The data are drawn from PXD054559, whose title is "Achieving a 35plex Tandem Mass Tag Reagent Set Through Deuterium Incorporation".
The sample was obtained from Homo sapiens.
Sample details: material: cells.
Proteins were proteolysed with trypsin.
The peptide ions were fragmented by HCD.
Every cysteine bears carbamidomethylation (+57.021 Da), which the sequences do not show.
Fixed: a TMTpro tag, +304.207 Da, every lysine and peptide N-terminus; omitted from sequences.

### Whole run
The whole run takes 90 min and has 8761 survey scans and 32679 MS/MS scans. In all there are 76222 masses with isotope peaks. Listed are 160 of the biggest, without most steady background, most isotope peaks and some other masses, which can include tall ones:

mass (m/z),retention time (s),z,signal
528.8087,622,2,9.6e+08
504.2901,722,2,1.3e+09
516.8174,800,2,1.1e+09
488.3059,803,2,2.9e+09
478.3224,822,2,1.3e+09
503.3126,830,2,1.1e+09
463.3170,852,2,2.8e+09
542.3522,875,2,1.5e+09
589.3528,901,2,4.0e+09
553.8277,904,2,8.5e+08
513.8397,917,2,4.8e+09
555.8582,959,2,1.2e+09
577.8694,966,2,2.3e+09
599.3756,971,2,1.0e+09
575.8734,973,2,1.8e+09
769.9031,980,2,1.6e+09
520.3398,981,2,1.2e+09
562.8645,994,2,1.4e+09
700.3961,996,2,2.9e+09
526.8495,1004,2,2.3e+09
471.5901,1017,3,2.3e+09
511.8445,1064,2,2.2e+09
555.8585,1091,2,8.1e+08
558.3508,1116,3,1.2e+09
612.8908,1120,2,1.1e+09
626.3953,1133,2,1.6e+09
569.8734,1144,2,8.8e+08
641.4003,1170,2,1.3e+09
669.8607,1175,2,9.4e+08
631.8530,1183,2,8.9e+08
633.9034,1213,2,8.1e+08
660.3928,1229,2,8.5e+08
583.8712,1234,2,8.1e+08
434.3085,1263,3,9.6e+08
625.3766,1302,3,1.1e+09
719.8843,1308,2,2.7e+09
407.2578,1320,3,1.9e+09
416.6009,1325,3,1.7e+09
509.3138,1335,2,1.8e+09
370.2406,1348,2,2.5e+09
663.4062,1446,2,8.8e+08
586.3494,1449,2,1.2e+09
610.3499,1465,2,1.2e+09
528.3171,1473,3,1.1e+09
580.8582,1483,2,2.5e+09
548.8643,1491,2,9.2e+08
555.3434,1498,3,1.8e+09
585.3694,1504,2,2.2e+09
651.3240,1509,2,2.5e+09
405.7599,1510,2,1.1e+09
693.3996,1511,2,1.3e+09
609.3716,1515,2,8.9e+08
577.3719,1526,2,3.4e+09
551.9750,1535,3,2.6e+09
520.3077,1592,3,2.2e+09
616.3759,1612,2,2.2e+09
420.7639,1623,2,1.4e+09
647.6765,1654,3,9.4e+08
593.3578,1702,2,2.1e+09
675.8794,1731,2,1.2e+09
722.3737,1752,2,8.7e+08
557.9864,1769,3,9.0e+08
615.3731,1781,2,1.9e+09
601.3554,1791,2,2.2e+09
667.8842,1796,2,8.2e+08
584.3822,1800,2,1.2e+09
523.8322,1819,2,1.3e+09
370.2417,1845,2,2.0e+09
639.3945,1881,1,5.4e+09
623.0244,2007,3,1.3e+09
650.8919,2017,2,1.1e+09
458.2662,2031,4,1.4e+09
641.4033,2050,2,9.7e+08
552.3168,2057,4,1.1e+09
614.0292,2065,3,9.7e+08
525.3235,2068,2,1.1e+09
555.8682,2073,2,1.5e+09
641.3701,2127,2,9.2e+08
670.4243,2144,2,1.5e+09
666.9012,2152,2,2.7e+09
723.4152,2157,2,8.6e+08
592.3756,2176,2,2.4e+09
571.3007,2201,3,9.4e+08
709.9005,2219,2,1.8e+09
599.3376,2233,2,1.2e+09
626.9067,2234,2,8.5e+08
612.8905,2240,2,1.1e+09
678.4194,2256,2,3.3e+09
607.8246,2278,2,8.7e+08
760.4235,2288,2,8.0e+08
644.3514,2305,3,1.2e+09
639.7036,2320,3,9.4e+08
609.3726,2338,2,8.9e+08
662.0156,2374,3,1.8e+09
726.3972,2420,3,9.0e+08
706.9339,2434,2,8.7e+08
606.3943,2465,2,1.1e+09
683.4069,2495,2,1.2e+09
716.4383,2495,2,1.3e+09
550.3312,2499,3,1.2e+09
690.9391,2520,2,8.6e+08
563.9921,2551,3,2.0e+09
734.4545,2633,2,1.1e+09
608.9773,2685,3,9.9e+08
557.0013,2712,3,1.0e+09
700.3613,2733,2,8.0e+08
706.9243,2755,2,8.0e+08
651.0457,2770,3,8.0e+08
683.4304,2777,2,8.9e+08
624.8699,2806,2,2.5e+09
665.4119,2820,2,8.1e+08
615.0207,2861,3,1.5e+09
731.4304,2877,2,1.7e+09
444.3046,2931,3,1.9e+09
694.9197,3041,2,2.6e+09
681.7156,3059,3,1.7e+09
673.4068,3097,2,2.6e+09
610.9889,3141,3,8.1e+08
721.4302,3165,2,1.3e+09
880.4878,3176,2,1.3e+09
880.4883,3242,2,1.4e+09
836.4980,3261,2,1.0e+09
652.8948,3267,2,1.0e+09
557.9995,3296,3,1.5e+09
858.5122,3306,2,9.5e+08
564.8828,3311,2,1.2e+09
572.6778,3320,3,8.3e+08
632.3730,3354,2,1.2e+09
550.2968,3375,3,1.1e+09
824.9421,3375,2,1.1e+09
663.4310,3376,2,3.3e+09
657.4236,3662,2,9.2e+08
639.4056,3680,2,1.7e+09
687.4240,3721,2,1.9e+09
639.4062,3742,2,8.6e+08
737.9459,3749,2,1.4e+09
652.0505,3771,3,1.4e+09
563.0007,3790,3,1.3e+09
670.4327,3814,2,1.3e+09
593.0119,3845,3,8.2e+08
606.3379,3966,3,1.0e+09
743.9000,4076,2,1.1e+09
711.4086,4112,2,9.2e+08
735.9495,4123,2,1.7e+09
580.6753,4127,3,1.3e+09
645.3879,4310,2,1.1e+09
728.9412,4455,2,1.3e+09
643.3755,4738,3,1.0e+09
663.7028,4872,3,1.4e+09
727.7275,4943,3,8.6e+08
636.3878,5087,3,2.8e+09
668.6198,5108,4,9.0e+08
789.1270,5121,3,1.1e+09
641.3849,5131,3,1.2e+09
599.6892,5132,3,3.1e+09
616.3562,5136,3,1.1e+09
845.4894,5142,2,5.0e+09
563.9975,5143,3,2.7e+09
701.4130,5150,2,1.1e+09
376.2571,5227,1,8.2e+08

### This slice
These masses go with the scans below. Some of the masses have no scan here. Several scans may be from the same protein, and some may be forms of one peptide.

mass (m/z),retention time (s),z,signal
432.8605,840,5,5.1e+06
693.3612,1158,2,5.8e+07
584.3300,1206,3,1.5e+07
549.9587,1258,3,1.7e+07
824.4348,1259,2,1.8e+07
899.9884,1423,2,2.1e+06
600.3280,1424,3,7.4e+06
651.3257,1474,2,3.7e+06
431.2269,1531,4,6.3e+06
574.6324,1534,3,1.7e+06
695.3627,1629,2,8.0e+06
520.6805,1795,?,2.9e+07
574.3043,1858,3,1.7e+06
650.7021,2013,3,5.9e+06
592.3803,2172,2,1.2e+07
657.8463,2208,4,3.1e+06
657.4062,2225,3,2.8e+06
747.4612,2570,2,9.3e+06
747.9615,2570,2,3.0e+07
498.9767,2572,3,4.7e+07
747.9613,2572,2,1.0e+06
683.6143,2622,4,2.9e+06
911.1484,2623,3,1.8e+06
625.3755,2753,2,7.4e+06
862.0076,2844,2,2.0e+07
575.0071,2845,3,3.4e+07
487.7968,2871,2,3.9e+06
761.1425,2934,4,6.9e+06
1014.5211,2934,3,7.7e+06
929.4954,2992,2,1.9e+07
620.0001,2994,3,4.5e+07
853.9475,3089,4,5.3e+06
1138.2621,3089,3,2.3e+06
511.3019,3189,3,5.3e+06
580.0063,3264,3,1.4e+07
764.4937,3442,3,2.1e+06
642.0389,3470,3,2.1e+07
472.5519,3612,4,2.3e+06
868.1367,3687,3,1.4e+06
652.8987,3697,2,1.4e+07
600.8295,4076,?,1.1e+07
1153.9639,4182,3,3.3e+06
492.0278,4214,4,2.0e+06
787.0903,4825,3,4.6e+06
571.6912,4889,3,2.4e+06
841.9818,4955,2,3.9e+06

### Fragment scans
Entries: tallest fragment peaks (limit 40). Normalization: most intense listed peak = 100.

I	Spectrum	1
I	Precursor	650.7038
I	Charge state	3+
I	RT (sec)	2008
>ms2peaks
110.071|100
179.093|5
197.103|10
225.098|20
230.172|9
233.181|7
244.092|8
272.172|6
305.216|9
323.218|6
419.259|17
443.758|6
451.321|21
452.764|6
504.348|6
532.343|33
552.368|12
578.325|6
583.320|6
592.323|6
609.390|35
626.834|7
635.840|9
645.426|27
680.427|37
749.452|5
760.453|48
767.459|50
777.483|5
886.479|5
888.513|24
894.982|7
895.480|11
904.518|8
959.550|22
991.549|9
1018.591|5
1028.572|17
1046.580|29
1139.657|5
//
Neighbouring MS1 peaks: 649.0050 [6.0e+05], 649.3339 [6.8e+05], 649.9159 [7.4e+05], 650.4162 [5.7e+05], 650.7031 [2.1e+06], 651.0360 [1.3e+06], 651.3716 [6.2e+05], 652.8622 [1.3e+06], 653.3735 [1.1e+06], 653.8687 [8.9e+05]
Top hit: NLLDQASHSAGTK
Certainty: almost certain
Explained peaks: 451.32: y1; 552.37: y2; 609.39: y3; 680.43: y4; 767.46: y5; 904.52: y6; 452.76: y6++; 991.55: y7; 419.26: b1; 532.34: b2; 645.43: b3; 760.45: b4; 888.51: b5; 959.55: b6; 1046.58: b7; 592.32: b8++; 635.84: b9++; 749.45: y5-H2O; 443.76: y6-H2O++; 1028.57: b7-H2O; 583.32: b8-H2O++; 626.83: b9-H2O++; 504.35: a2; 1018.59: a7; 197.10: internal SH-CO; 225.10: internal SH; 244.09: internal DQ; 110.07: immonium H; 305.22: cleaved tag

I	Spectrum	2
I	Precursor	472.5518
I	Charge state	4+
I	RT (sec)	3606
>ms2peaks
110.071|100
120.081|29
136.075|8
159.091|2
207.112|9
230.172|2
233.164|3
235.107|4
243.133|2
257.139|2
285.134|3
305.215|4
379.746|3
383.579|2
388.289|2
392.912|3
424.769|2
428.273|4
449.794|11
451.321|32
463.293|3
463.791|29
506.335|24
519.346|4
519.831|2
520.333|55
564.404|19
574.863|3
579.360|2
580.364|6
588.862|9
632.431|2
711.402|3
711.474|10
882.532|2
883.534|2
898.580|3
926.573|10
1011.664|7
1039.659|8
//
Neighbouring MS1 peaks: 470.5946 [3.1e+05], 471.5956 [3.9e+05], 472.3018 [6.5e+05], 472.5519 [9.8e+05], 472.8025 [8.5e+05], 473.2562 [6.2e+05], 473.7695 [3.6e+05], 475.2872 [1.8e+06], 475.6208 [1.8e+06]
Top hit: RPSLPALHFIK
Certainty: almost certain
Explained peaks: 451.32: y1; 564.40: y2; 711.47: y3; 424.77: y4++; 379.75: b4++; 428.27: b5++; 926.57: b6; 463.79: b6++; 1039.66: b7; 520.33: b7++; 588.86: b8++; 392.91: b8+++; 898.58: a6; 1011.66: a7; 257.14: internal HF-CO; 285.13: internal HF; 110.07: immonium H; 120.08: immonium F; 305.22: cleaved tag

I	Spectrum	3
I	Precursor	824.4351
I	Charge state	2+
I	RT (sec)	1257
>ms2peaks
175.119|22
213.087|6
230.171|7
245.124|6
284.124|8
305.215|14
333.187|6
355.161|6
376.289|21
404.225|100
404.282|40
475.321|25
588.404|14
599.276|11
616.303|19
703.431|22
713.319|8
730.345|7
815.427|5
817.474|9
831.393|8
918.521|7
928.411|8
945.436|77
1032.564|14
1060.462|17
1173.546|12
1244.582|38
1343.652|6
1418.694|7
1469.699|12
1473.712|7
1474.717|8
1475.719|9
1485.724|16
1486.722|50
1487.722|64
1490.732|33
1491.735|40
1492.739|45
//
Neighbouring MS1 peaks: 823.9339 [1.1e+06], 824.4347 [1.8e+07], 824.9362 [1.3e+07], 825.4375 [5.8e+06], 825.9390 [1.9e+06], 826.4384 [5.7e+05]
Top hit: VAIDNTNPDAASR
Certainty: almost certain
Explained peaks: 175.12: y1; 333.19: y3; 404.23: y4; 616.30: y6; 730.35: y7; 831.39: y8; 945.44: y9; 1060.46: y10; 1173.55: y11; 1244.58: y12; 404.28: b1; 475.32: b2; 588.40: b3; 703.43: b4; 817.47: b5; 918.52: b6; 1032.56: b7; 245.12: y2-NH3; 599.28: y6-NH3; 713.32: y7-NH3; 928.41: y9-NH3; 376.29: a1; 815.43: precursor-H2O++; 213.09: internal PD; 284.12: internal PDA; 355.16: internal PDAA; 305.22: cleaved tag

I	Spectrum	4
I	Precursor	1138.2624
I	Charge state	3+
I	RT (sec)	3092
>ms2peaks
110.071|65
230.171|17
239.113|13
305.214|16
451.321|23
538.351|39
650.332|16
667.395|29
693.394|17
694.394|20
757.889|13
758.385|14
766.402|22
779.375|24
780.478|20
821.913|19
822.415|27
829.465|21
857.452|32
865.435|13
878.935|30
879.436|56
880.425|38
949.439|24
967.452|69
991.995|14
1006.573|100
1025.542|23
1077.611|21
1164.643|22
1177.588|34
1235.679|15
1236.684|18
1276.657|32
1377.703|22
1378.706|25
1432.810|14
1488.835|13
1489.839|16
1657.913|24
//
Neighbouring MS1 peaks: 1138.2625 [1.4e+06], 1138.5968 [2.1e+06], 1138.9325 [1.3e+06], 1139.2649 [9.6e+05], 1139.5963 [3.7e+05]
Top hit: SEEETSPLVTHQNPAGPVASAPELESK
Certainty: almost certain
Explained peaks: 451.32: y1; 538.35: y2; 667.40: y3; 780.48: y4; 1006.57: y6; 1077.61: y7; 1164.64: y8; 1235.68: y9; 1488.84: y12; 650.33: b3; 779.38: b4; 880.43: b5; 967.45: b6; 1177.59: b8; 1276.66: b9; 1377.70: b10; 757.89: b11++; 821.91: b12++; 878.94: b13++; 949.44: b6-H2O; 239.11: internal TH; 110.07: immonium H; 305.21: cleaved tag; 758.39: b11++ M+1; 822.42: b12++ M+1; 879.44: b13++ M+1; 1236.68: y9 M+1; 1378.71: b10 M+1; 1489.84: y12 M+1

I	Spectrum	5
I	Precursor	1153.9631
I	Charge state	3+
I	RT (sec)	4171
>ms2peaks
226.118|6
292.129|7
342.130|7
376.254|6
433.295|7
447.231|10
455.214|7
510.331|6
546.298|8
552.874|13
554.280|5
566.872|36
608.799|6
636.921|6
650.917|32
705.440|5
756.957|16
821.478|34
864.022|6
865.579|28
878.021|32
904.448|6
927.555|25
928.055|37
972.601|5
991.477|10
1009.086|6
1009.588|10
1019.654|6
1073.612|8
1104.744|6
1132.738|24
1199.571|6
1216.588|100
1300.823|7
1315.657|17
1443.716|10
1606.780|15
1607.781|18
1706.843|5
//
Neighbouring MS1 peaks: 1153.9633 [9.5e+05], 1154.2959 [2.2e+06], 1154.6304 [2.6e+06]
Top hit: AGKPGLPAPDELVYQVPQSTQEVSGAGR
Certainty: almost certain
Explained peaks: 447.23: y5; 546.30: y6; 904.45: y9; 991.48: y10; 1216.59: y12; 608.80: y12++; 1315.66: y13; 1443.72: y14; 1606.78: y15; 376.25: b1; 865.58: b3; 433.30: b3++; 1019.65: b5; 510.33: b5++; 1132.74: b6; 566.87: b6++; 1300.82: b8; 650.92: b8++; 756.96: b10++; 821.48: b11++; 878.02: b12++; 927.56: b13++; 1009.09: b14++; 1199.57: y12-NH3; 1104.74: a6; 226.12: internal PQ; 292.13: internal YQ; 342.13: internal PDE; 455.21: internal PDEL; 554.28: internal PDELV; 928.06: b13++ M+1; 1009.59: b14++ M+1; 1607.78: y15 M+1

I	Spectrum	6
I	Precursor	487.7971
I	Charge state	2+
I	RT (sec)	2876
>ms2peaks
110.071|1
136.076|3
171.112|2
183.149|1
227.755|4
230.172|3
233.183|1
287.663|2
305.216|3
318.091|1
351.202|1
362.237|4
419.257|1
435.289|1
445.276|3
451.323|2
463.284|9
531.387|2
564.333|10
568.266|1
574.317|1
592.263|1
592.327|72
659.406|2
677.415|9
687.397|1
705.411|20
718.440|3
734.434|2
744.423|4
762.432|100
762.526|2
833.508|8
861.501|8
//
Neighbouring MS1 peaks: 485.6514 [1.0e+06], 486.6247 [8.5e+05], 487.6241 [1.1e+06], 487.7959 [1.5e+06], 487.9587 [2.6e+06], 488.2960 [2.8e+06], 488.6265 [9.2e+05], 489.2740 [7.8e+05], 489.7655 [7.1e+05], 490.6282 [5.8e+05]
Top hit: no reliable match

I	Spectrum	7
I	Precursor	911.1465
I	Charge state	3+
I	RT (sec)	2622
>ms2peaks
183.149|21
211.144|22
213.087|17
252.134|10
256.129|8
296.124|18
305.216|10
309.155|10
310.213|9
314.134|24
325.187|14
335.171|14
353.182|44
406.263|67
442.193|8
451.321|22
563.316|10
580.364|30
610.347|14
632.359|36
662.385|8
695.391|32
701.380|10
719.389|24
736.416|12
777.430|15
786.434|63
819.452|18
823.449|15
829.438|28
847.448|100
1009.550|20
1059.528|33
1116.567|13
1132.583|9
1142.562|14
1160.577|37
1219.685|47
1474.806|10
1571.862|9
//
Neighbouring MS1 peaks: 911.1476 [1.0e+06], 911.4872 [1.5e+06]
Top hit: TPESQPDTPPGTPLVSQDEK
Certainty: almost certain
Explained peaks: 451.32: y1; 580.36: y2; 695.39: y3; 823.45: y4; 1009.55: y6; 1219.69: y8; 610.35: y8++; 1474.81: y11; 1571.86: y12; 786.43: y12++; 406.26: b1; 632.36: b3; 719.39: b4; 847.45: b5; 1059.53: b7; 1160.58: b8; 777.43: y12-H2O++; 701.38: b4-H2O; 829.44: b5-H2O; 1142.56: b8-H2O; 819.45: a5; 1132.58: a8; 183.15: internal PL-CO; 211.14: internal PL; 213.09: internal PD; 252.13: internal PPG; 256.13: internal PGT; 296.12: internal PES-H2O; 310.21: internal PLV; 314.13: internal PES; 353.18: internal TPPG; 442.19: internal PESQ; 563.32: internal PPGTPL; 305.22: cleaved tag

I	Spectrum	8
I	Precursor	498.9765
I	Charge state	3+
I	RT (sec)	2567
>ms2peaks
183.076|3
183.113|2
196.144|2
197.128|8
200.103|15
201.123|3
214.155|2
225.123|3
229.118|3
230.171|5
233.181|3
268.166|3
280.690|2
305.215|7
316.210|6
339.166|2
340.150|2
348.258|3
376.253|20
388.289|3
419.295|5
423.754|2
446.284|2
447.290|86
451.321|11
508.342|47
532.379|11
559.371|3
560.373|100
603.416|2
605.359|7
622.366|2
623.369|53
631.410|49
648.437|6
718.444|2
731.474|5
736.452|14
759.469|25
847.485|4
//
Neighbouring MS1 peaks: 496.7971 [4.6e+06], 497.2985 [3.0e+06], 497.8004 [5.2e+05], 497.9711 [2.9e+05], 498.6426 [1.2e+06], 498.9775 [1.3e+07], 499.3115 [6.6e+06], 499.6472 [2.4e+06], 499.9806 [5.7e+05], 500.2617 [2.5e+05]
Top hit: AAIAQLN[Deamidated]GK
Certainty: almost certain
Explained peaks: 451.32: y1; 508.34: y2; 623.37: y3; 736.45: y4; 376.25: b1; 447.29: b2; 560.37: b3; 631.41: b4; 759.47: b5; 605.36: y3-H2O; 718.44: y4-H2O; 847.49: y5-NH3; 348.26: a1; 419.30: a2; 532.38: a3; 603.42: a4; 731.47: a5; 200.10: internal AQ; 201.12: internal LN[Deamidated]-CO; 229.12: internal LN[Deamidated]; 305.22: cleaved tag

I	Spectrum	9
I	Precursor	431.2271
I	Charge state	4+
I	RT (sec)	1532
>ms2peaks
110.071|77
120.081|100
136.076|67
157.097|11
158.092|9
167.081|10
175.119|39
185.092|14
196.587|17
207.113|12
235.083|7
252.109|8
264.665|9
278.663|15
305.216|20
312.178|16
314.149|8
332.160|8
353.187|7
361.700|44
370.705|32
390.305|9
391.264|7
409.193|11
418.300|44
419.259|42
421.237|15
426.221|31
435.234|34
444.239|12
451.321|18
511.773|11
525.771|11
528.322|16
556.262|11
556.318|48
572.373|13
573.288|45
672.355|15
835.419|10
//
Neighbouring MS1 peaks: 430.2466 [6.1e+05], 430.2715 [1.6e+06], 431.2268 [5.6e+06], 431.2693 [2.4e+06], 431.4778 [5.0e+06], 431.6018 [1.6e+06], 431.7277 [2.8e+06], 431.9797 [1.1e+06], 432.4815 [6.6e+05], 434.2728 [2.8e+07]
Top hit: NHPSFYVFNHR
Certainty: almost certain
Explained peaks: 175.12: y1; 312.18: y2; 426.22: y3; 573.29: y4; 672.36: y5; 835.42: y6; 419.26: b1; 556.32: b2; 278.66: b2++; 370.71: b4++; 444.24: b5++; 525.77: b6++; 158.09: y1-NH3; 409.19: y3-NH3; 556.26: y4-NH3; 361.70: b4-H2O++; 435.23: b5-H2O++; 391.26: a1; 528.32: a2; 157.10: internal PS-CO; 167.08: internal PS-H2O; 185.09: internal PS; 252.11: internal NH; 314.15: internal PSF-H2O; 332.16: internal PSF; 110.07: immonium H; 120.08: immonium F; 136.08: immonium Y; 305.22: cleaved tag

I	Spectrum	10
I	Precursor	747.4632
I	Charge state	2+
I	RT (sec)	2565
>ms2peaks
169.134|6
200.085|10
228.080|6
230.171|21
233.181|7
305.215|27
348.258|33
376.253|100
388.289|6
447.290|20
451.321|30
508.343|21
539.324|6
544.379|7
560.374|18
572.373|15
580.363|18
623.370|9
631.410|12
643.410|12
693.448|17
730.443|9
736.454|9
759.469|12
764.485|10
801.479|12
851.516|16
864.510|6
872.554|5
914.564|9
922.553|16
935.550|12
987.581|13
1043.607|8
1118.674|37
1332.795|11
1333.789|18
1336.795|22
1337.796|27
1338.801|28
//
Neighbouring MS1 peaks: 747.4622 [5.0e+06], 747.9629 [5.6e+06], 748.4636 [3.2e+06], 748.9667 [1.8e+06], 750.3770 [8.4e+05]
Compared with scan 8, the neutral mass is about 1.00 Da lighter. Recurring here: that scan's b1, b2, b3, b4, b5, y1 and y2.
Top hit: AAIAQLNGK
Certainty: highly likely
Explained peaks: 451.32: y1; 508.34: y2; 376.25: b1; 447.29: b2; 560.37: b3; 631.41: b4; 759.47: b5; 872.55: b6; 348.26: a1; 305.22: cleaved tag

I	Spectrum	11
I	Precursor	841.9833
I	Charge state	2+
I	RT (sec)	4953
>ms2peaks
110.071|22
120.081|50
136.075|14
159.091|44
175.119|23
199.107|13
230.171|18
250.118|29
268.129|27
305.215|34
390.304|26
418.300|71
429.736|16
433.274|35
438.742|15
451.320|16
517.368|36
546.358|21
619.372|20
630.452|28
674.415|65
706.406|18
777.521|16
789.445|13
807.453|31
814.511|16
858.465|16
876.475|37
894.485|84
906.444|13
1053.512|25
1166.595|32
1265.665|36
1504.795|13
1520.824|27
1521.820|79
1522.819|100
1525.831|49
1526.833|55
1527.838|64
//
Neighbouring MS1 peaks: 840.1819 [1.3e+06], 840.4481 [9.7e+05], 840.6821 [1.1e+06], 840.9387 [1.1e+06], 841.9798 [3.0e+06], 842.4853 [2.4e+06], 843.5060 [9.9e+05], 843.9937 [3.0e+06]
Top hit: LVIFTNQMSIGR
Certainty: highly likely
Explained peaks: 175.12: y1; 906.44: y8; 1053.51: y9; 1166.60: y10; 1265.67: y11; 418.30: b1; 517.37: b2; 630.45: b3; 777.52: b4; 390.30: a1; 120.08: immonium F; 305.22: cleaved tag

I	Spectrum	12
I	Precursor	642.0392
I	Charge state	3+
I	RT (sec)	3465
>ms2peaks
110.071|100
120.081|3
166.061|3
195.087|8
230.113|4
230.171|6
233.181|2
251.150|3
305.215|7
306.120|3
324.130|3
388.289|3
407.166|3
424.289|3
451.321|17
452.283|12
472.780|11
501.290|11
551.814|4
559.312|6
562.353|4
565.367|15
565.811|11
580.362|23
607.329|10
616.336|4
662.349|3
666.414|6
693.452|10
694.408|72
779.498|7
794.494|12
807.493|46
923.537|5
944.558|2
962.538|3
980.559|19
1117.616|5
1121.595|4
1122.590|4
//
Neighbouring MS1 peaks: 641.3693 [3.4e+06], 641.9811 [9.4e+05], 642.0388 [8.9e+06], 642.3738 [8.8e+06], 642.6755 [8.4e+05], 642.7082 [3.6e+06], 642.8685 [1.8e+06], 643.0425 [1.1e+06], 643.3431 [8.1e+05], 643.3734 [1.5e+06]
Top hit: FLEIHGETIEK
Certainty: almost certain
Explained peaks: 451.32: y1; 580.36: y2; 693.45: y3; 794.49: y4; 923.54: y5; 980.56: y6; 1117.62: y7; 559.31: y7++; 452.28: b1; 565.37: b2; 694.41: b3; 807.49: b4; 944.56: b5; 472.78: b5++; 501.29: b6++; 565.81: b7++; 616.34: b8++; 562.35: y2-H2O; 607.33: b8-H2O++; 424.29: a1; 666.41: a3; 779.50: a4; 195.09: internal HG; 251.15: internal IH; 306.12: internal HGE-H2O; 324.13: internal HGE; 110.07: immonium H; 120.08: immonium F; 305.22: cleaved tag

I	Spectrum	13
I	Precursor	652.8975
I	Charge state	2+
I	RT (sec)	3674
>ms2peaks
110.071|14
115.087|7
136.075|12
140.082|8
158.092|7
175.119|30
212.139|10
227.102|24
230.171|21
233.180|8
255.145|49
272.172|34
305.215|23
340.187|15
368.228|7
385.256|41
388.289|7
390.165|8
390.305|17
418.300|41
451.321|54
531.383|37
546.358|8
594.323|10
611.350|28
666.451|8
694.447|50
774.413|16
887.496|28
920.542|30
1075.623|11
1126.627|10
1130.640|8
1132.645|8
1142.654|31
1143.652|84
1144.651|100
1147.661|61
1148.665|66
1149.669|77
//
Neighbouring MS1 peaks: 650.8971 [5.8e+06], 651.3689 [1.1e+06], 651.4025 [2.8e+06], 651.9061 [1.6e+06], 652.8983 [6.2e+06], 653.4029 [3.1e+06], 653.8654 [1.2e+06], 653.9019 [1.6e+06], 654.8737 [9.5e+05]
Top hit: ILYPEIPR
Certainty: almost certain
Explained peaks: 175.12: y1; 272.17: y2; 385.26: y3; 611.35: y5; 774.41: y6; 887.50: y7; 418.30: b1; 531.38: b2; 694.45: b3; 920.54: b5; 158.09: y1-NH3; 255.15: y2-NH3; 368.23: y3-NH3; 594.32: y5-NH3; 390.31: a1; 666.45: a3; 227.10: internal PE; 340.19: internal PEI; 390.17: internal YPE; 136.08: immonium Y; 305.22: cleaved tag

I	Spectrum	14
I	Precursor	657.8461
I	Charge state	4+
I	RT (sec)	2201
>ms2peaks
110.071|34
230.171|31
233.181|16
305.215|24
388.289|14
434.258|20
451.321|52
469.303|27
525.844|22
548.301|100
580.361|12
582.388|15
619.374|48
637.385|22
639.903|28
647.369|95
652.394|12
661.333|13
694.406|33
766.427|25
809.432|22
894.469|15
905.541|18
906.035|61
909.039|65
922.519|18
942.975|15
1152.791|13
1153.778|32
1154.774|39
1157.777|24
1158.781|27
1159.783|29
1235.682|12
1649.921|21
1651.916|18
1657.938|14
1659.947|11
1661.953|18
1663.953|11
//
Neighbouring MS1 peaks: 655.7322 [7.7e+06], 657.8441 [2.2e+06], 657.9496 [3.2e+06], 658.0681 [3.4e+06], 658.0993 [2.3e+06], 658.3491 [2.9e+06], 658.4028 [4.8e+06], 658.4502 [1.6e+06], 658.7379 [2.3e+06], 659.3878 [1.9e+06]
Top hit: ENVPPGPEVCITHQEGEK
Certainty: almost certain
Explained peaks: 451.32: y1; 580.36: y2; 637.39: y3; 766.43: y4; 942.98: y14++; 661.33: y15+++; 434.26: b1; 548.30: b2; 647.37: b3; 619.37: a3; 110.07: immonium H; 305.22: cleaved tag

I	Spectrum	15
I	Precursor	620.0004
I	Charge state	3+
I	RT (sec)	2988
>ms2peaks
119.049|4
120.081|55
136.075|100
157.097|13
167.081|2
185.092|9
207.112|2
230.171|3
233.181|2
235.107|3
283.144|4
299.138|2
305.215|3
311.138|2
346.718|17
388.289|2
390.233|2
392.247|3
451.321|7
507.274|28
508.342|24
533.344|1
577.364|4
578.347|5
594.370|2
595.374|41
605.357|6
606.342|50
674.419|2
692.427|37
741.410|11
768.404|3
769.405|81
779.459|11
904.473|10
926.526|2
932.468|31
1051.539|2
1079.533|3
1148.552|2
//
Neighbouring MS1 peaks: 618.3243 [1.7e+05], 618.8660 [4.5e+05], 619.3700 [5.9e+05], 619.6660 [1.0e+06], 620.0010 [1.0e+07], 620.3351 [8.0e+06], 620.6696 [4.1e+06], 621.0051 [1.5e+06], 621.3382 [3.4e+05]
Top hit: SDVYYFSPSGK
Certainty: almost certain
Explained peaks: 451.32: y1; 508.34: y2; 595.37: y3; 692.43: y4; 346.72: y4++; 779.46: y5; 390.23: y5++; 926.53: y6; 392.25: b1; 507.27: b2; 606.34: b3; 769.41: b4; 932.47: b5; 1079.53: b6; 577.36: y3-H2O; 674.42: y4-H2O; 1148.55: b7-H2O; 578.35: a3; 741.41: a4; 904.47: a5; 1051.54: a6; 157.10: internal SP-CO; 167.08: internal SP-H2O; 185.09: internal SP; 207.11: internal FS-CO; 235.11: internal FS; 283.14: internal YF-CO; 311.14: internal YF; 120.08: immonium F; 136.08: immonium Y; 305.22: cleaved tag

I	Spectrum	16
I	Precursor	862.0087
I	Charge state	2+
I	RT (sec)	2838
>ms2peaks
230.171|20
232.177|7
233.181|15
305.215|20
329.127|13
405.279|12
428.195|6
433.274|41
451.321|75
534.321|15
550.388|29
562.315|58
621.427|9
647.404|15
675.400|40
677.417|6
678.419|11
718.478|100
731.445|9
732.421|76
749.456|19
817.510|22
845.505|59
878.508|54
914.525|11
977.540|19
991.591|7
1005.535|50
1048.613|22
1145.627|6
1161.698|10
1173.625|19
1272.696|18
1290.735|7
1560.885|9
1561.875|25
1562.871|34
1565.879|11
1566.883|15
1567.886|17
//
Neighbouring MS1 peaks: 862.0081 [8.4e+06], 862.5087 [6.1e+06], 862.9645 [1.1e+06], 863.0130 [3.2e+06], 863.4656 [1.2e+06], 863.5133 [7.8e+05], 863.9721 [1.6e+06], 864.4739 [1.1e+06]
Top hit: QELGICPAVK
Certainty: almost certain
Explained peaks: 451.32: y1; 550.39: y2; 621.43: y3; 718.48: y4; 878.51: y5; 991.59: y6; 1048.61: y7; 1161.70: y8; 1290.74: y9; 433.27: b1; 562.32: b2; 675.40: b3; 732.42: b4; 845.51: b5; 1005.54: b6; 1173.63: b8; 1272.70: b9; 405.28: a1; 534.32: a2; 647.40: a3; 817.51: a5; 977.54: a6; 1145.63: a8; 329.13: internal CPA; 428.20: internal GICP; 305.22: cleaved tag

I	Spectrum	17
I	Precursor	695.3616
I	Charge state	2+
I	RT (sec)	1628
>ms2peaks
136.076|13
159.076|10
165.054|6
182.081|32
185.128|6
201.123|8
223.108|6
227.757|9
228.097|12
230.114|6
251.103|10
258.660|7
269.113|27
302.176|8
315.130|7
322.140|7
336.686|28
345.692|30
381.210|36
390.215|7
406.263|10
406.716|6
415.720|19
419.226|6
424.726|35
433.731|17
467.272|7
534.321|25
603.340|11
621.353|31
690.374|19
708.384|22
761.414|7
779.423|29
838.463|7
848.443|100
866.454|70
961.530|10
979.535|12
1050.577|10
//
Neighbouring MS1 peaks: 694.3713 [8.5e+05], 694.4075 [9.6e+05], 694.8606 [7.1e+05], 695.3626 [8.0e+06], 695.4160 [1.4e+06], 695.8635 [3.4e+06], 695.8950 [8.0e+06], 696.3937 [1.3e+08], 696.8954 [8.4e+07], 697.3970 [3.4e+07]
Top hit: TQSSASLAASY
Certainty: almost certain
Explained peaks: 182.08: y1; 269.11: y2; 406.26: b1; 534.32: b2; 621.35: b3; 708.38: b4; 779.42: b5; 866.45: b6; 979.54: b7; 1050.58: b8; 251.10: y2-H2O; 322.14: y3-H2O; 603.34: b3-H2O; 690.37: b4-H2O; 761.41: b5-H2O; 848.44: b6-H2O; 961.53: b7-H2O; 838.46: a6; 159.08: internal SA; 185.13: internal LA; 201.12: internal SL; 230.11: internal AAS; 136.08: immonium Y

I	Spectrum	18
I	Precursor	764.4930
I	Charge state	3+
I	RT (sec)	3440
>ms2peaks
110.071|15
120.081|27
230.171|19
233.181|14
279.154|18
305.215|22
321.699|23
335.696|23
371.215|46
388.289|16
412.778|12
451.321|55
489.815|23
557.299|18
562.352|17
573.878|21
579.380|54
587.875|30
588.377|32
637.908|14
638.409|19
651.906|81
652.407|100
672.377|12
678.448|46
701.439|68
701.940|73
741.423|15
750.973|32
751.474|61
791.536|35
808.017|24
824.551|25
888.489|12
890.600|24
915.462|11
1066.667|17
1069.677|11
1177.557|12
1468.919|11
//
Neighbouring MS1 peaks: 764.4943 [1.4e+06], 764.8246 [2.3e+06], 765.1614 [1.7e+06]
Top hit: SKPGPVQVVLVQK
Certainty: almost certain
Explained peaks: 451.32: y1; 579.38: y2; 678.45: y3; 791.54: y4; 890.60: y5; 824.55: b2; 412.78: b2++; 489.82: b4++; 587.88: b6++; 651.91: b7++; 701.44: b8++; 750.97: b9++; 562.35: y2-NH3; 305.22: cleaved tag; 588.38: b6++ M+1; 652.41: b7++ M+1; 701.94: b8++ M+1

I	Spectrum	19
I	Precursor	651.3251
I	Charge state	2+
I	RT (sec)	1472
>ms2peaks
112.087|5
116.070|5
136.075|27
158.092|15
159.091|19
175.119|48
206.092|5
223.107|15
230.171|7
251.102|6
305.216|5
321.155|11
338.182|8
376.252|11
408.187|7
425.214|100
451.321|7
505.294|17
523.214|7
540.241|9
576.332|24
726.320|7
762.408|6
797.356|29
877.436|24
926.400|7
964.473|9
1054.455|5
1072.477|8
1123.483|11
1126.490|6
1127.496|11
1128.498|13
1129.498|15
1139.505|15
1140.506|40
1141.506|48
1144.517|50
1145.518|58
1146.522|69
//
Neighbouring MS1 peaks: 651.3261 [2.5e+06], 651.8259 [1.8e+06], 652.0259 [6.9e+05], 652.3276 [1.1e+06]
Top hit: AEAWDSYR
Certainty: almost certain
Explained peaks: 175.12: y1; 338.18: y2; 425.21: y3; 540.24: y4; 726.32: y5; 797.36: y6; 926.40: y7; 376.25: b1; 505.29: b2; 576.33: b3; 762.41: b4; 877.44: b5; 964.47: b6; 158.09: y1-NH3; 321.16: y2-NH3; 408.19: y3-NH3; 523.21: y4-NH3; 223.11: internal SY-CO; 251.10: internal SY; 112.09: immonium R-NH3; 136.08: immonium Y; 159.09: immonium W; 305.22: cleaved tag

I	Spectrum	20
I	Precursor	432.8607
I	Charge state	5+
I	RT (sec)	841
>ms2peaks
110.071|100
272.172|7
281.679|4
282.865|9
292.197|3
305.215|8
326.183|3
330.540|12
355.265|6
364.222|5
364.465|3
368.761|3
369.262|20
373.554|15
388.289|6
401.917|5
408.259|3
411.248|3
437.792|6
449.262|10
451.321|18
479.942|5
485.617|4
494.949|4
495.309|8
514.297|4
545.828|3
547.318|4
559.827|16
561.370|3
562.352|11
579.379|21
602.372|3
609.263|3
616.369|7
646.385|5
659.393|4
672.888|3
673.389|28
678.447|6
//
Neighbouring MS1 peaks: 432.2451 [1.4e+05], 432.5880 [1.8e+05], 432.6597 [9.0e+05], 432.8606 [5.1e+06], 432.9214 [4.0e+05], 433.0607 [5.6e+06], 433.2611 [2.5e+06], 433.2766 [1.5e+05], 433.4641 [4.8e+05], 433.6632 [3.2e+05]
Top hit: KHDEINHVQK
Certainty: almost certain
Explained peaks: 451.32: y1; 579.38: y2; 678.45: y3; 408.26: y4++; 369.26: b1++; 437.79: b2++; 292.20: b2+++; 495.31: b3++; 330.54: b3+++; 559.83: b4++; 373.55: b4+++; 616.37: b5++; 411.25: b5+++; 673.39: b6++; 449.26: b6+++; 494.95: b7+++; 561.37: y2-H2O; 562.35: y2-NH3; 281.68: y2-NH3++; 110.07: immonium H; 305.22: cleaved tag

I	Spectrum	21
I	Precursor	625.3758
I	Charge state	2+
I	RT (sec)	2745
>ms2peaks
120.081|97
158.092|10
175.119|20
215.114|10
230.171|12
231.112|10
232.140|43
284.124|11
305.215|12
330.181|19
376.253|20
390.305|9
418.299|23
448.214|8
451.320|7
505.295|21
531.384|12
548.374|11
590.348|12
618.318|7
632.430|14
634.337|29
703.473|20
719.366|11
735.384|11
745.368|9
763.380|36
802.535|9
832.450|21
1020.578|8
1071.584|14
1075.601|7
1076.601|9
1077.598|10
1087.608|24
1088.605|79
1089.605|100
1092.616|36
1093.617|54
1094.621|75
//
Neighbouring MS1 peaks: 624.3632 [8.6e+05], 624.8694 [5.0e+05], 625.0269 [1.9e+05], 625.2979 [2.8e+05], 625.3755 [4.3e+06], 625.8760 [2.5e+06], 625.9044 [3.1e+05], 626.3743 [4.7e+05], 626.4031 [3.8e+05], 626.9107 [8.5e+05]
Top hit: LLTAVSEGR
Certainty: almost certain
Explained peaks: 175.12: y1; 232.14: y2; 448.21: y4; 618.32: y6; 719.37: y7; 832.45: y8; 418.30: b1; 531.38: b2; 632.43: b3; 703.47: b4; 802.54: b5; 158.09: y1-NH3; 215.11: y2-NH3; 390.31: a1; 305.22: cleaved tag

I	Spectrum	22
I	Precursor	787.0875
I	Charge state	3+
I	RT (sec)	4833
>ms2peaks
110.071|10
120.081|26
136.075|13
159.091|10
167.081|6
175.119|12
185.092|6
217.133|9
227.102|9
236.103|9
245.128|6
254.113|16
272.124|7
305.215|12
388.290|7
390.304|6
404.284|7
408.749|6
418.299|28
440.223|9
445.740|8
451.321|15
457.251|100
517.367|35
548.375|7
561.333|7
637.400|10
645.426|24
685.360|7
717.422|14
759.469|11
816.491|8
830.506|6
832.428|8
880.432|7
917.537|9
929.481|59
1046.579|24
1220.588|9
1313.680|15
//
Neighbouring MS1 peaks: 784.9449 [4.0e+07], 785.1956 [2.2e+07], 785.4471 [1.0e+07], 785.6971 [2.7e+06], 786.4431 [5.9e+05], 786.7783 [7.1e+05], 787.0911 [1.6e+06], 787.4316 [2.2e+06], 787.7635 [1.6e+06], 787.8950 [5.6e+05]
Top hit: LVQNGTEPSSLPFLDPNAR
Certainty: almost certain
Explained peaks: 175.12: y1; 457.25: y4; 685.36: y6; 832.43: y7; 929.48: y8; 1313.68: y12; 418.30: b1; 517.37: b2; 645.43: b3; 759.47: b4; 816.49: b5; 917.54: b6; 1046.58: b7; 440.22: y4-NH3; 390.30: a1; 167.08: internal PS-H2O; 185.09: internal PS; 217.13: internal PF-CO; 227.10: internal EP; 245.13: internal PF; 254.11: internal PSS-H2O; 272.12: internal PSS; 120.08: immonium F; 305.22: cleaved tag

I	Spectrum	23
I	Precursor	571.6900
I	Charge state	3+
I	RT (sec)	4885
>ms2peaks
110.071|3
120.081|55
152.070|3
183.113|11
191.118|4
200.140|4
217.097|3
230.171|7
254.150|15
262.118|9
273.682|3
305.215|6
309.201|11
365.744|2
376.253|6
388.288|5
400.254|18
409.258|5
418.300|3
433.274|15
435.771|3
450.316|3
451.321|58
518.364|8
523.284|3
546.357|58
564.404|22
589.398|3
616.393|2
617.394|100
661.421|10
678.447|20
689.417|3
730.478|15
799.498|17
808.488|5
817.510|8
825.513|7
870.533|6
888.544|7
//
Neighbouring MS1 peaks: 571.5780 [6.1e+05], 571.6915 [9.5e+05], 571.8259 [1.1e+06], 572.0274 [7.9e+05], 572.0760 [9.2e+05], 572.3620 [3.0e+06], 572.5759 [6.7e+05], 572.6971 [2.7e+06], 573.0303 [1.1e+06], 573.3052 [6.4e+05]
Top hit: AGIAISAFNLK
Certainty: almost certain
Explained peaks: 451.32: y1; 564.40: y2; 678.45: y3; 825.51: y4; 376.25: b1; 433.27: b2; 546.36: b3; 617.39: b4; 730.48: b5; 817.51: b6; 888.54: b7; 661.42: y3-NH3; 808.49: y4-NH3; 799.50: b6-H2O; 870.53: b7-H2O; 518.36: a3; 589.40: a4; 262.12: internal FN; 120.08: immonium F; 305.22: cleaved tag

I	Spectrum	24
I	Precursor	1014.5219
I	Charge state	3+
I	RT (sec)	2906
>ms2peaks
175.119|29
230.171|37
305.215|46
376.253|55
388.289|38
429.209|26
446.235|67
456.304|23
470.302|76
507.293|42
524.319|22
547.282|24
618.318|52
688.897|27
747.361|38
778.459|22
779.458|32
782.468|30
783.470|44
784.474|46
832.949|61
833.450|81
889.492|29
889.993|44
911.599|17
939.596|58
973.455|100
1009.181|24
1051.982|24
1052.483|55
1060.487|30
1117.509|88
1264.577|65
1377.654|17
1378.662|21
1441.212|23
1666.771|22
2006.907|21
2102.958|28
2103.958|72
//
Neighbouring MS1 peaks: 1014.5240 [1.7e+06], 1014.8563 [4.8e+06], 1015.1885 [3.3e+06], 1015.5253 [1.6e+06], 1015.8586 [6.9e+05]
Top hit: AMKPPGGESSNLFGSPEEATPSSR
Certainty: almost certain
Explained peaks: 175.12: y1; 446.24: y4; 547.28: y5; 618.32: y6; 747.36: y7; 973.46: y9; 1060.49: y10; 1117.51: y11; 1264.58: y12; 1377.65: y13; 2102.96: y21; 1051.98: y21++; 376.25: b1; 507.29: b2; 939.60: b3; 470.30: b3++; 688.90: b8++; 832.95: b11++; 889.49: b12++; 429.21: y4-NH3; 911.60: a3; 305.22: cleaved tag; 833.45: b11++ M+1; 889.99: b12++ M+1; 1052.48: y21++ M+1; 1378.66: y13 M+1

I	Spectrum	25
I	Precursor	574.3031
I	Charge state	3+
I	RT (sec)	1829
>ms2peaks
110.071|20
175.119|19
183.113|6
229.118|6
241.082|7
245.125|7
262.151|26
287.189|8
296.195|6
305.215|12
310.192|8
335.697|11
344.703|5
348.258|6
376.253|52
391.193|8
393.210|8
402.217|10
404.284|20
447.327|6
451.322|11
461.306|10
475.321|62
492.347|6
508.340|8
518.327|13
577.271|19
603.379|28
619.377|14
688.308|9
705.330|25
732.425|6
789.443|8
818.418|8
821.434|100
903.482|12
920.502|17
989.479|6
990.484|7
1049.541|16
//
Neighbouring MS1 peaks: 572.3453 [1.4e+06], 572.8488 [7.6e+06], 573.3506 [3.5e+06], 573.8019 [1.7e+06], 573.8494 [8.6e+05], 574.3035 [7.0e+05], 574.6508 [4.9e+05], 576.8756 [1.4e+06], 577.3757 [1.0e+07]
Top hit: AVQEGNIQWESR
Certainty: almost certain
Explained peaks: 175.12: y1; 262.15: y2; 391.19: y3; 577.27: y4; 705.33: y5; 818.42: y6; 989.48: y8; 376.25: b1; 475.32: b2; 603.38: b3; 732.43: b4; 789.44: b5; 903.48: b6; 245.13: y2-NH3; 688.31: y5-NH3; 348.26: a1; 447.33: a2; 305.22: cleaved tag; 990.48: y8 M+1

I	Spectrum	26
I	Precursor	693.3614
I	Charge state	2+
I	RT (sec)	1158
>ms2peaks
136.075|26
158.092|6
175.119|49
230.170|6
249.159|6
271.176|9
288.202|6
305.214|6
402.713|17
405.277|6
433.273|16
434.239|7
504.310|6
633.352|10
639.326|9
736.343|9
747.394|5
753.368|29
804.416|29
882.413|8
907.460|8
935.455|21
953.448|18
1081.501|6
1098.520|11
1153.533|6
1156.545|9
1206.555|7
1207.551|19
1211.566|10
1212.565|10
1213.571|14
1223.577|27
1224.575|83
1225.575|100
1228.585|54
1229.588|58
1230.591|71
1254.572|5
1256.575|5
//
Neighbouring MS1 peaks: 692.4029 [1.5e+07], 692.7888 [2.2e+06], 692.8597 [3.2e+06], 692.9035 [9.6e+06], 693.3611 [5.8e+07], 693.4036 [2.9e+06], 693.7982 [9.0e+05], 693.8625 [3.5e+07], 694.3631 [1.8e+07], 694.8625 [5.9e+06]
Top hit: QAENGMYIR
Certainty: almost certain
Explained peaks: 175.12: y1; 288.20: y2; 639.33: y5; 753.37: y6; 882.41: y7; 953.45: y8; 433.27: b1; 504.31: b2; 633.35: b3; 747.39: b4; 804.42: b5; 935.46: b6; 1098.52: b7; 158.09: y1-NH3; 271.18: y2-NH3; 434.24: y3-NH3; 736.34: y6-NH3; 1081.50: b7-NH3; 405.28: a1; 907.46: a6; 136.08: immonium Y; 305.21: cleaved tag

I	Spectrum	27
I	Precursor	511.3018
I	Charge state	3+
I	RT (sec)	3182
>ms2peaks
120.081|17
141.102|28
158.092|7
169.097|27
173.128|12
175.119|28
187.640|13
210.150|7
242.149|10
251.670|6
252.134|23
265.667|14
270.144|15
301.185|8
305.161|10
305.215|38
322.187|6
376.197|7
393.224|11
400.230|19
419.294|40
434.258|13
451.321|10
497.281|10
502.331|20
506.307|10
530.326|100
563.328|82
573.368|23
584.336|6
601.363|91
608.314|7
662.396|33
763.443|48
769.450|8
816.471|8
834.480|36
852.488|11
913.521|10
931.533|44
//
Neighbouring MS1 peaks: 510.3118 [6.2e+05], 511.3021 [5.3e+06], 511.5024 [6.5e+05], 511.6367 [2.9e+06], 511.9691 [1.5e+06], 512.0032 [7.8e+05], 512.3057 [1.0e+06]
Top hit: PQAPATVGLAFR
Certainty: almost certain
Explained peaks: 175.12: y1; 322.19: y2; 393.22: y3; 506.31: y4; 563.33: y5; 662.40: y6; 763.44: y7; 834.48: y8; 931.53: y9; 530.33: b2; 601.36: b3; 769.45: b5; 158.09: y1-NH3; 305.16: y2-NH3; 376.20: y3-NH3; 816.47: y8-H2O; 913.52: y9-H2O; 584.34: b3-NH3; 852.49: b6-H2O; 502.33: a2; 573.37: a3; 141.10: internal AP-CO; 169.10: internal AP; 242.15: internal GLA; 252.13: internal PAT-H2O; 270.14: internal PAT; 120.08: immonium F; 305.22: cleaved tag

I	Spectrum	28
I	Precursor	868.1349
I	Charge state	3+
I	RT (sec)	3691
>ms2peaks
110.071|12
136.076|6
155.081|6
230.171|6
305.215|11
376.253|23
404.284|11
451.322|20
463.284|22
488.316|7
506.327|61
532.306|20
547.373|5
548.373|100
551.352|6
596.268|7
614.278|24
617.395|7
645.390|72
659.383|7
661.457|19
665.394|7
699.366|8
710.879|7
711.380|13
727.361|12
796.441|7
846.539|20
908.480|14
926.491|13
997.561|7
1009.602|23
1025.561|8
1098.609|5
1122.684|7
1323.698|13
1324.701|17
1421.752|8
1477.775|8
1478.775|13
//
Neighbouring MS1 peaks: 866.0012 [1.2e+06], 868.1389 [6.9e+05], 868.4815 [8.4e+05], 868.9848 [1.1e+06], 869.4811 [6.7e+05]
Top hit: VFNSSSVVGPPETSLHTVVQGR as its M+1 isotope
Certainty: highly likely
Explained peaks: 659.38: y6; 796.44: y7; 1323.70: y12; 710.88: y13++; 1477.78: y14; 404.28: b1; 551.35: b2; 665.39: b3; 926.49: b6; 1025.56: b7; 908.48: b6-H2O; 997.56: a7; 110.07: immonium H; 305.22: cleaved tag; 711.38: y13++ M+1; 1324.70: y12 M+1; 1478.78: y14 M+1

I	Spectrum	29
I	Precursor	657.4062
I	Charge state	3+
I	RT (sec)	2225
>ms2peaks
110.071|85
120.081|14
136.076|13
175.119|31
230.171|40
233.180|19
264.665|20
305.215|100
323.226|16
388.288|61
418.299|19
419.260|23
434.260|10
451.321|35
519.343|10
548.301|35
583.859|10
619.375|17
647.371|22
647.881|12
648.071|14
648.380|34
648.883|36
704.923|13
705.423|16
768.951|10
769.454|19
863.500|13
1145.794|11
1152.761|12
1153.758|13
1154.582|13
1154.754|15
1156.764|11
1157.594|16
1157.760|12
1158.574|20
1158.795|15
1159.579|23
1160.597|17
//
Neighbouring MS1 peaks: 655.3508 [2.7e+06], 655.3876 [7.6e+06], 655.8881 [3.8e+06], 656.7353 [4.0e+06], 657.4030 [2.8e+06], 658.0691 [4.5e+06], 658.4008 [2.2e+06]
Top hit: no peptide assigned

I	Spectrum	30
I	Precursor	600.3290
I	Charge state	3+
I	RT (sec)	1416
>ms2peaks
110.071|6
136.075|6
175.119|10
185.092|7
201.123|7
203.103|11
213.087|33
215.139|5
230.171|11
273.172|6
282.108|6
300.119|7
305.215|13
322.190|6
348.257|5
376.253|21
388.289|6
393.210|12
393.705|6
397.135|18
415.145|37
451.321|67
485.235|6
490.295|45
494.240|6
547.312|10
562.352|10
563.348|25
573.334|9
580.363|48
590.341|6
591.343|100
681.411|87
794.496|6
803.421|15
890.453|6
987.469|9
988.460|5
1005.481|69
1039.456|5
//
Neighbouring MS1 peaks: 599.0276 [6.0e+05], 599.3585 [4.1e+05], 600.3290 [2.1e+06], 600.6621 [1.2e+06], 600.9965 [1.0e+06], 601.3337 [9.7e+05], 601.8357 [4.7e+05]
Top hit: ANTPDSDITEK
Certainty: almost certain
Explained peaks: 451.32: y1; 580.36: y2; 681.41: y3; 794.50: y4; 376.25: b1; 490.30: b2; 591.34: b3; 803.42: b5; 890.45: b6; 1005.48: b7; 562.35: y2-H2O; 573.33: b3-H2O; 987.47: b7-H2O; 988.46: b7-NH3; 348.26: a1; 563.35: a3; 185.09: internal PD-CO; 213.09: internal PD; 215.14: internal IT; 282.11: internal PDS-H2O; 300.12: internal PDS; 415.15: internal PDSD; 305.22: cleaved tag

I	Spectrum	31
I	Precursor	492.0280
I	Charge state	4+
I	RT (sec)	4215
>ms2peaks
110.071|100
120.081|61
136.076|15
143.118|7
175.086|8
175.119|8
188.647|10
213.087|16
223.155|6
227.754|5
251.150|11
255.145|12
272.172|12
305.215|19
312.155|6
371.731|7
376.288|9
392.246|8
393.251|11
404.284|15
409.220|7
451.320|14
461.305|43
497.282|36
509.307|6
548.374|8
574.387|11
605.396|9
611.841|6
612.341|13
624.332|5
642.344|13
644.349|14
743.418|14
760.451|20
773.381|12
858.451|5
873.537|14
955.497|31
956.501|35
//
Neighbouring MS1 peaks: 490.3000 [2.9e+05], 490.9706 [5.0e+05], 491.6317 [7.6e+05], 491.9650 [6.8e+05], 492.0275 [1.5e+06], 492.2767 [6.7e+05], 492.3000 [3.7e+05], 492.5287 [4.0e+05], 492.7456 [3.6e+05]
Top hit: VGLADLHPDVFAT[Dehydrated]APR
Certainty: highly likely
Explained peaks: 175.12: y1; 272.17: y2; 497.28: y5; 644.35: y6; 743.42: y7; 858.45: y8; 955.50: y9; 404.28: b1; 461.31: b2; 574.39: b3; 760.45: b5; 873.54: b6; 611.84: b9++; 255.15: y2-NH3; 409.22: y4-NH3; 376.29: a1; 213.09: internal PD; 223.16: internal LH-CO; 251.15: internal LH; 312.16: internal PDV; 110.07: immonium H; 120.08: immonium F; 305.22: cleaved tag; 956.50: y9 M+1

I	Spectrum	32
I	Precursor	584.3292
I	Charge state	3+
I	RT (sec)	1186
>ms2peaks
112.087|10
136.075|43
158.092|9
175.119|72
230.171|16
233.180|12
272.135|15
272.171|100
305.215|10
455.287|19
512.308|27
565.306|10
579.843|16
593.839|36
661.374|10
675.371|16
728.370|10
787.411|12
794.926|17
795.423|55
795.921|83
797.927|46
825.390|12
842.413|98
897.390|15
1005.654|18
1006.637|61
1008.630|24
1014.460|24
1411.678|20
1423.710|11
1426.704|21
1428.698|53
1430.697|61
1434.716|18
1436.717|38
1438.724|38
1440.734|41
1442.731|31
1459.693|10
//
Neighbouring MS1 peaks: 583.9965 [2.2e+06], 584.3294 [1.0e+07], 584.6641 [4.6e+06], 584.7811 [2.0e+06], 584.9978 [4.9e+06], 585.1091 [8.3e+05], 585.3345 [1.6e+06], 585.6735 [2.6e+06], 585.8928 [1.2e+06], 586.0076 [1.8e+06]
Top hit: KGDNYYLNR
Certainty: almost certain
Explained peaks: 175.12: y1; 565.31: y4; 728.37: y5; 842.41: y6; 1014.46: y8; 455.29: b3++; 512.31: b4++; 593.84: b5++; 675.37: b6++; 158.09: y1-NH3; 272.14: y2-NH3; 825.39: y6-NH3; 112.09: immonium R-NH3; 136.08: immonium Y; 305.22: cleaved tag

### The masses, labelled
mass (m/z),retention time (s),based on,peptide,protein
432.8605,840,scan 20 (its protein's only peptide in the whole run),KHDEINHVQK,KAT8 (rests on one peptide)
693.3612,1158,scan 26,QAENGMYIR,CAD
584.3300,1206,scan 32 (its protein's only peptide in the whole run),KGDNYYLNR,FARS2 (rests on one peptide)
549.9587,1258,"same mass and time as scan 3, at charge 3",VAIDNTNPDAASR,PNKP
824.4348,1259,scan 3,VAIDNTNPDAASR,PNKP
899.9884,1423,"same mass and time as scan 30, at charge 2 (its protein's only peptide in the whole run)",ANTPDSDITEK,SMARCAD1 (rests on one peptide)
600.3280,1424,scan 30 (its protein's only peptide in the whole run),ANTPDSDITEK,SMARCAD1 (rests on one peptide)
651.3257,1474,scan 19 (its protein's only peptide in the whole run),AEAWDSYR,RBL2 (rests on one peptide)
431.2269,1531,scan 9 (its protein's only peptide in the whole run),NHPSFYVFNHR,MMGT1 (rests on one peptide)
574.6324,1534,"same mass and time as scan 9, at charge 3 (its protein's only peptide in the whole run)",NHPSFYVFNHR,MMGT1 (rests on one peptide)
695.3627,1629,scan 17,TQSSASLAASY,RBM14
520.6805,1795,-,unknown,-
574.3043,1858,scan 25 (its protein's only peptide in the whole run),AVQEGNIQWESR,FBXO42 (rests on one peptide)
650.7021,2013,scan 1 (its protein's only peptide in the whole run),NLLDQASHSAGTK,TRPM4 (rests on one peptide)
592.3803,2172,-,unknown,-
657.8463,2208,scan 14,ENVPPGPEVCITHQEGEK,LIMA1
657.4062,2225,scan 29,unknown,-
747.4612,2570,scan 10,AAIAQLNGK,RBM14
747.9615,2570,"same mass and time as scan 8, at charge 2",AAIAQLN[Deamidated]GK,RBM14
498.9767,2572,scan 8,AAIAQLN[Deamidated]GK,RBM14
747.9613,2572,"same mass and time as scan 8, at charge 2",AAIAQLN[Deamidated]GK,RBM14
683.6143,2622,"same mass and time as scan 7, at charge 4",TPESQPDTPPGTPLVSQDEK,PNKP
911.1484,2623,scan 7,TPESQPDTPPGTPLVSQDEK,PNKP
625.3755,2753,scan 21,LLTAVSEGR,CAD
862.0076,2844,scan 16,QELGICPAVK,CAD
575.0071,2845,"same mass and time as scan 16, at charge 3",QELGICPAVK,CAD
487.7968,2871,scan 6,unknown,-
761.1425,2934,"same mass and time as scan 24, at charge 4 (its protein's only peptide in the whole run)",AMKPPGGESSNLFGSPEEATPSSR,JPT2 (rests on one peptide)
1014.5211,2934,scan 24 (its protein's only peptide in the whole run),AMKPPGGESSNLFGSPEEATPSSR,JPT2 (rests on one peptide)
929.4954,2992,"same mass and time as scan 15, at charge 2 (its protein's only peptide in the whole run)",SDVYYFSPSGK,MBD2 (rests on one peptide)
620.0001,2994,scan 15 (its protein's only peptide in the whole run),SDVYYFSPSGK,MBD2 (rests on one peptide)
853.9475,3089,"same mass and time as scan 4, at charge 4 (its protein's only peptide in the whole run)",SEEETSPLVTHQNPAGPVASAPELESK,SLC1A4 (rests on one peptide)
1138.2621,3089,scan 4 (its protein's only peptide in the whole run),SEEETSPLVTHQNPAGPVASAPELESK,SLC1A4 (rests on one peptide)
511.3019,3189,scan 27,PQAPATVGLAFR,ELOB
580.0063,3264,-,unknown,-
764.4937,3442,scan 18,SKPGPVQVVLVQK,ATL3
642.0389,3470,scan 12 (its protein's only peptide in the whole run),FLEIHGETIEK,GDAP2 (rests on one peptide)
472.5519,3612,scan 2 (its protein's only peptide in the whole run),RPSLPALHFIK,ABL1 (rests on one peptide)
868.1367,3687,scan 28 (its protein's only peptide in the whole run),VFNSSSVVGPPETSLHTVVQGR as its M+1 isotope,FBXO42 (rests on one peptide)
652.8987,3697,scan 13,ILYPEIPR,PNKP
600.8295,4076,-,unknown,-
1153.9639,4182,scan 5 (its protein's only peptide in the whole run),AGKPGLPAPDELVYQVPQSTQEVSGAGR,DCBLD2 (rests on one peptide)
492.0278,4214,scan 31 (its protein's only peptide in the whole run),VGLADLHPDVFAT[Dehydrated]APR,MRPL4 (rests on one peptide)
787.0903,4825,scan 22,LVQNGTEPSSLPFLDPNAR,CAD
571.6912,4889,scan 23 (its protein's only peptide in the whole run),AGIAISAFNLK,FREM2 (rests on one peptide)
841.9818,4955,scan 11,LVIFTNQMSIGR,PNKP

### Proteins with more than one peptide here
- Scans 3, 7, 11 and 13: 4 peptides of Bifunctional polynucleotide phosphatase/kinase (PNKP, Q96T60). These scans cover residues 111-130, 194-201, 213-224 and 419-431 of its 521 residues.
- Scans 8, 10 and 17: 2 peptides of RNA-binding protein 14 (RBM14, Q96PK6). These scans cover residues 127-135 and 518-528 of its 669 residues.
- Scans 16, 21, 22 and 26: 4 peptides of Multifunctional protein CAD (CAD, P27708). These scans cover residues 138-156, 892-901, 1714-1722 and 2206-2214 of its 2225 residues.
- Scans 25 and 28: 2 peptides of F-box only protein 42 (FBXO42, Q6P3S6). These scans cover residues 96-107 and 664-685 of its 717 residues.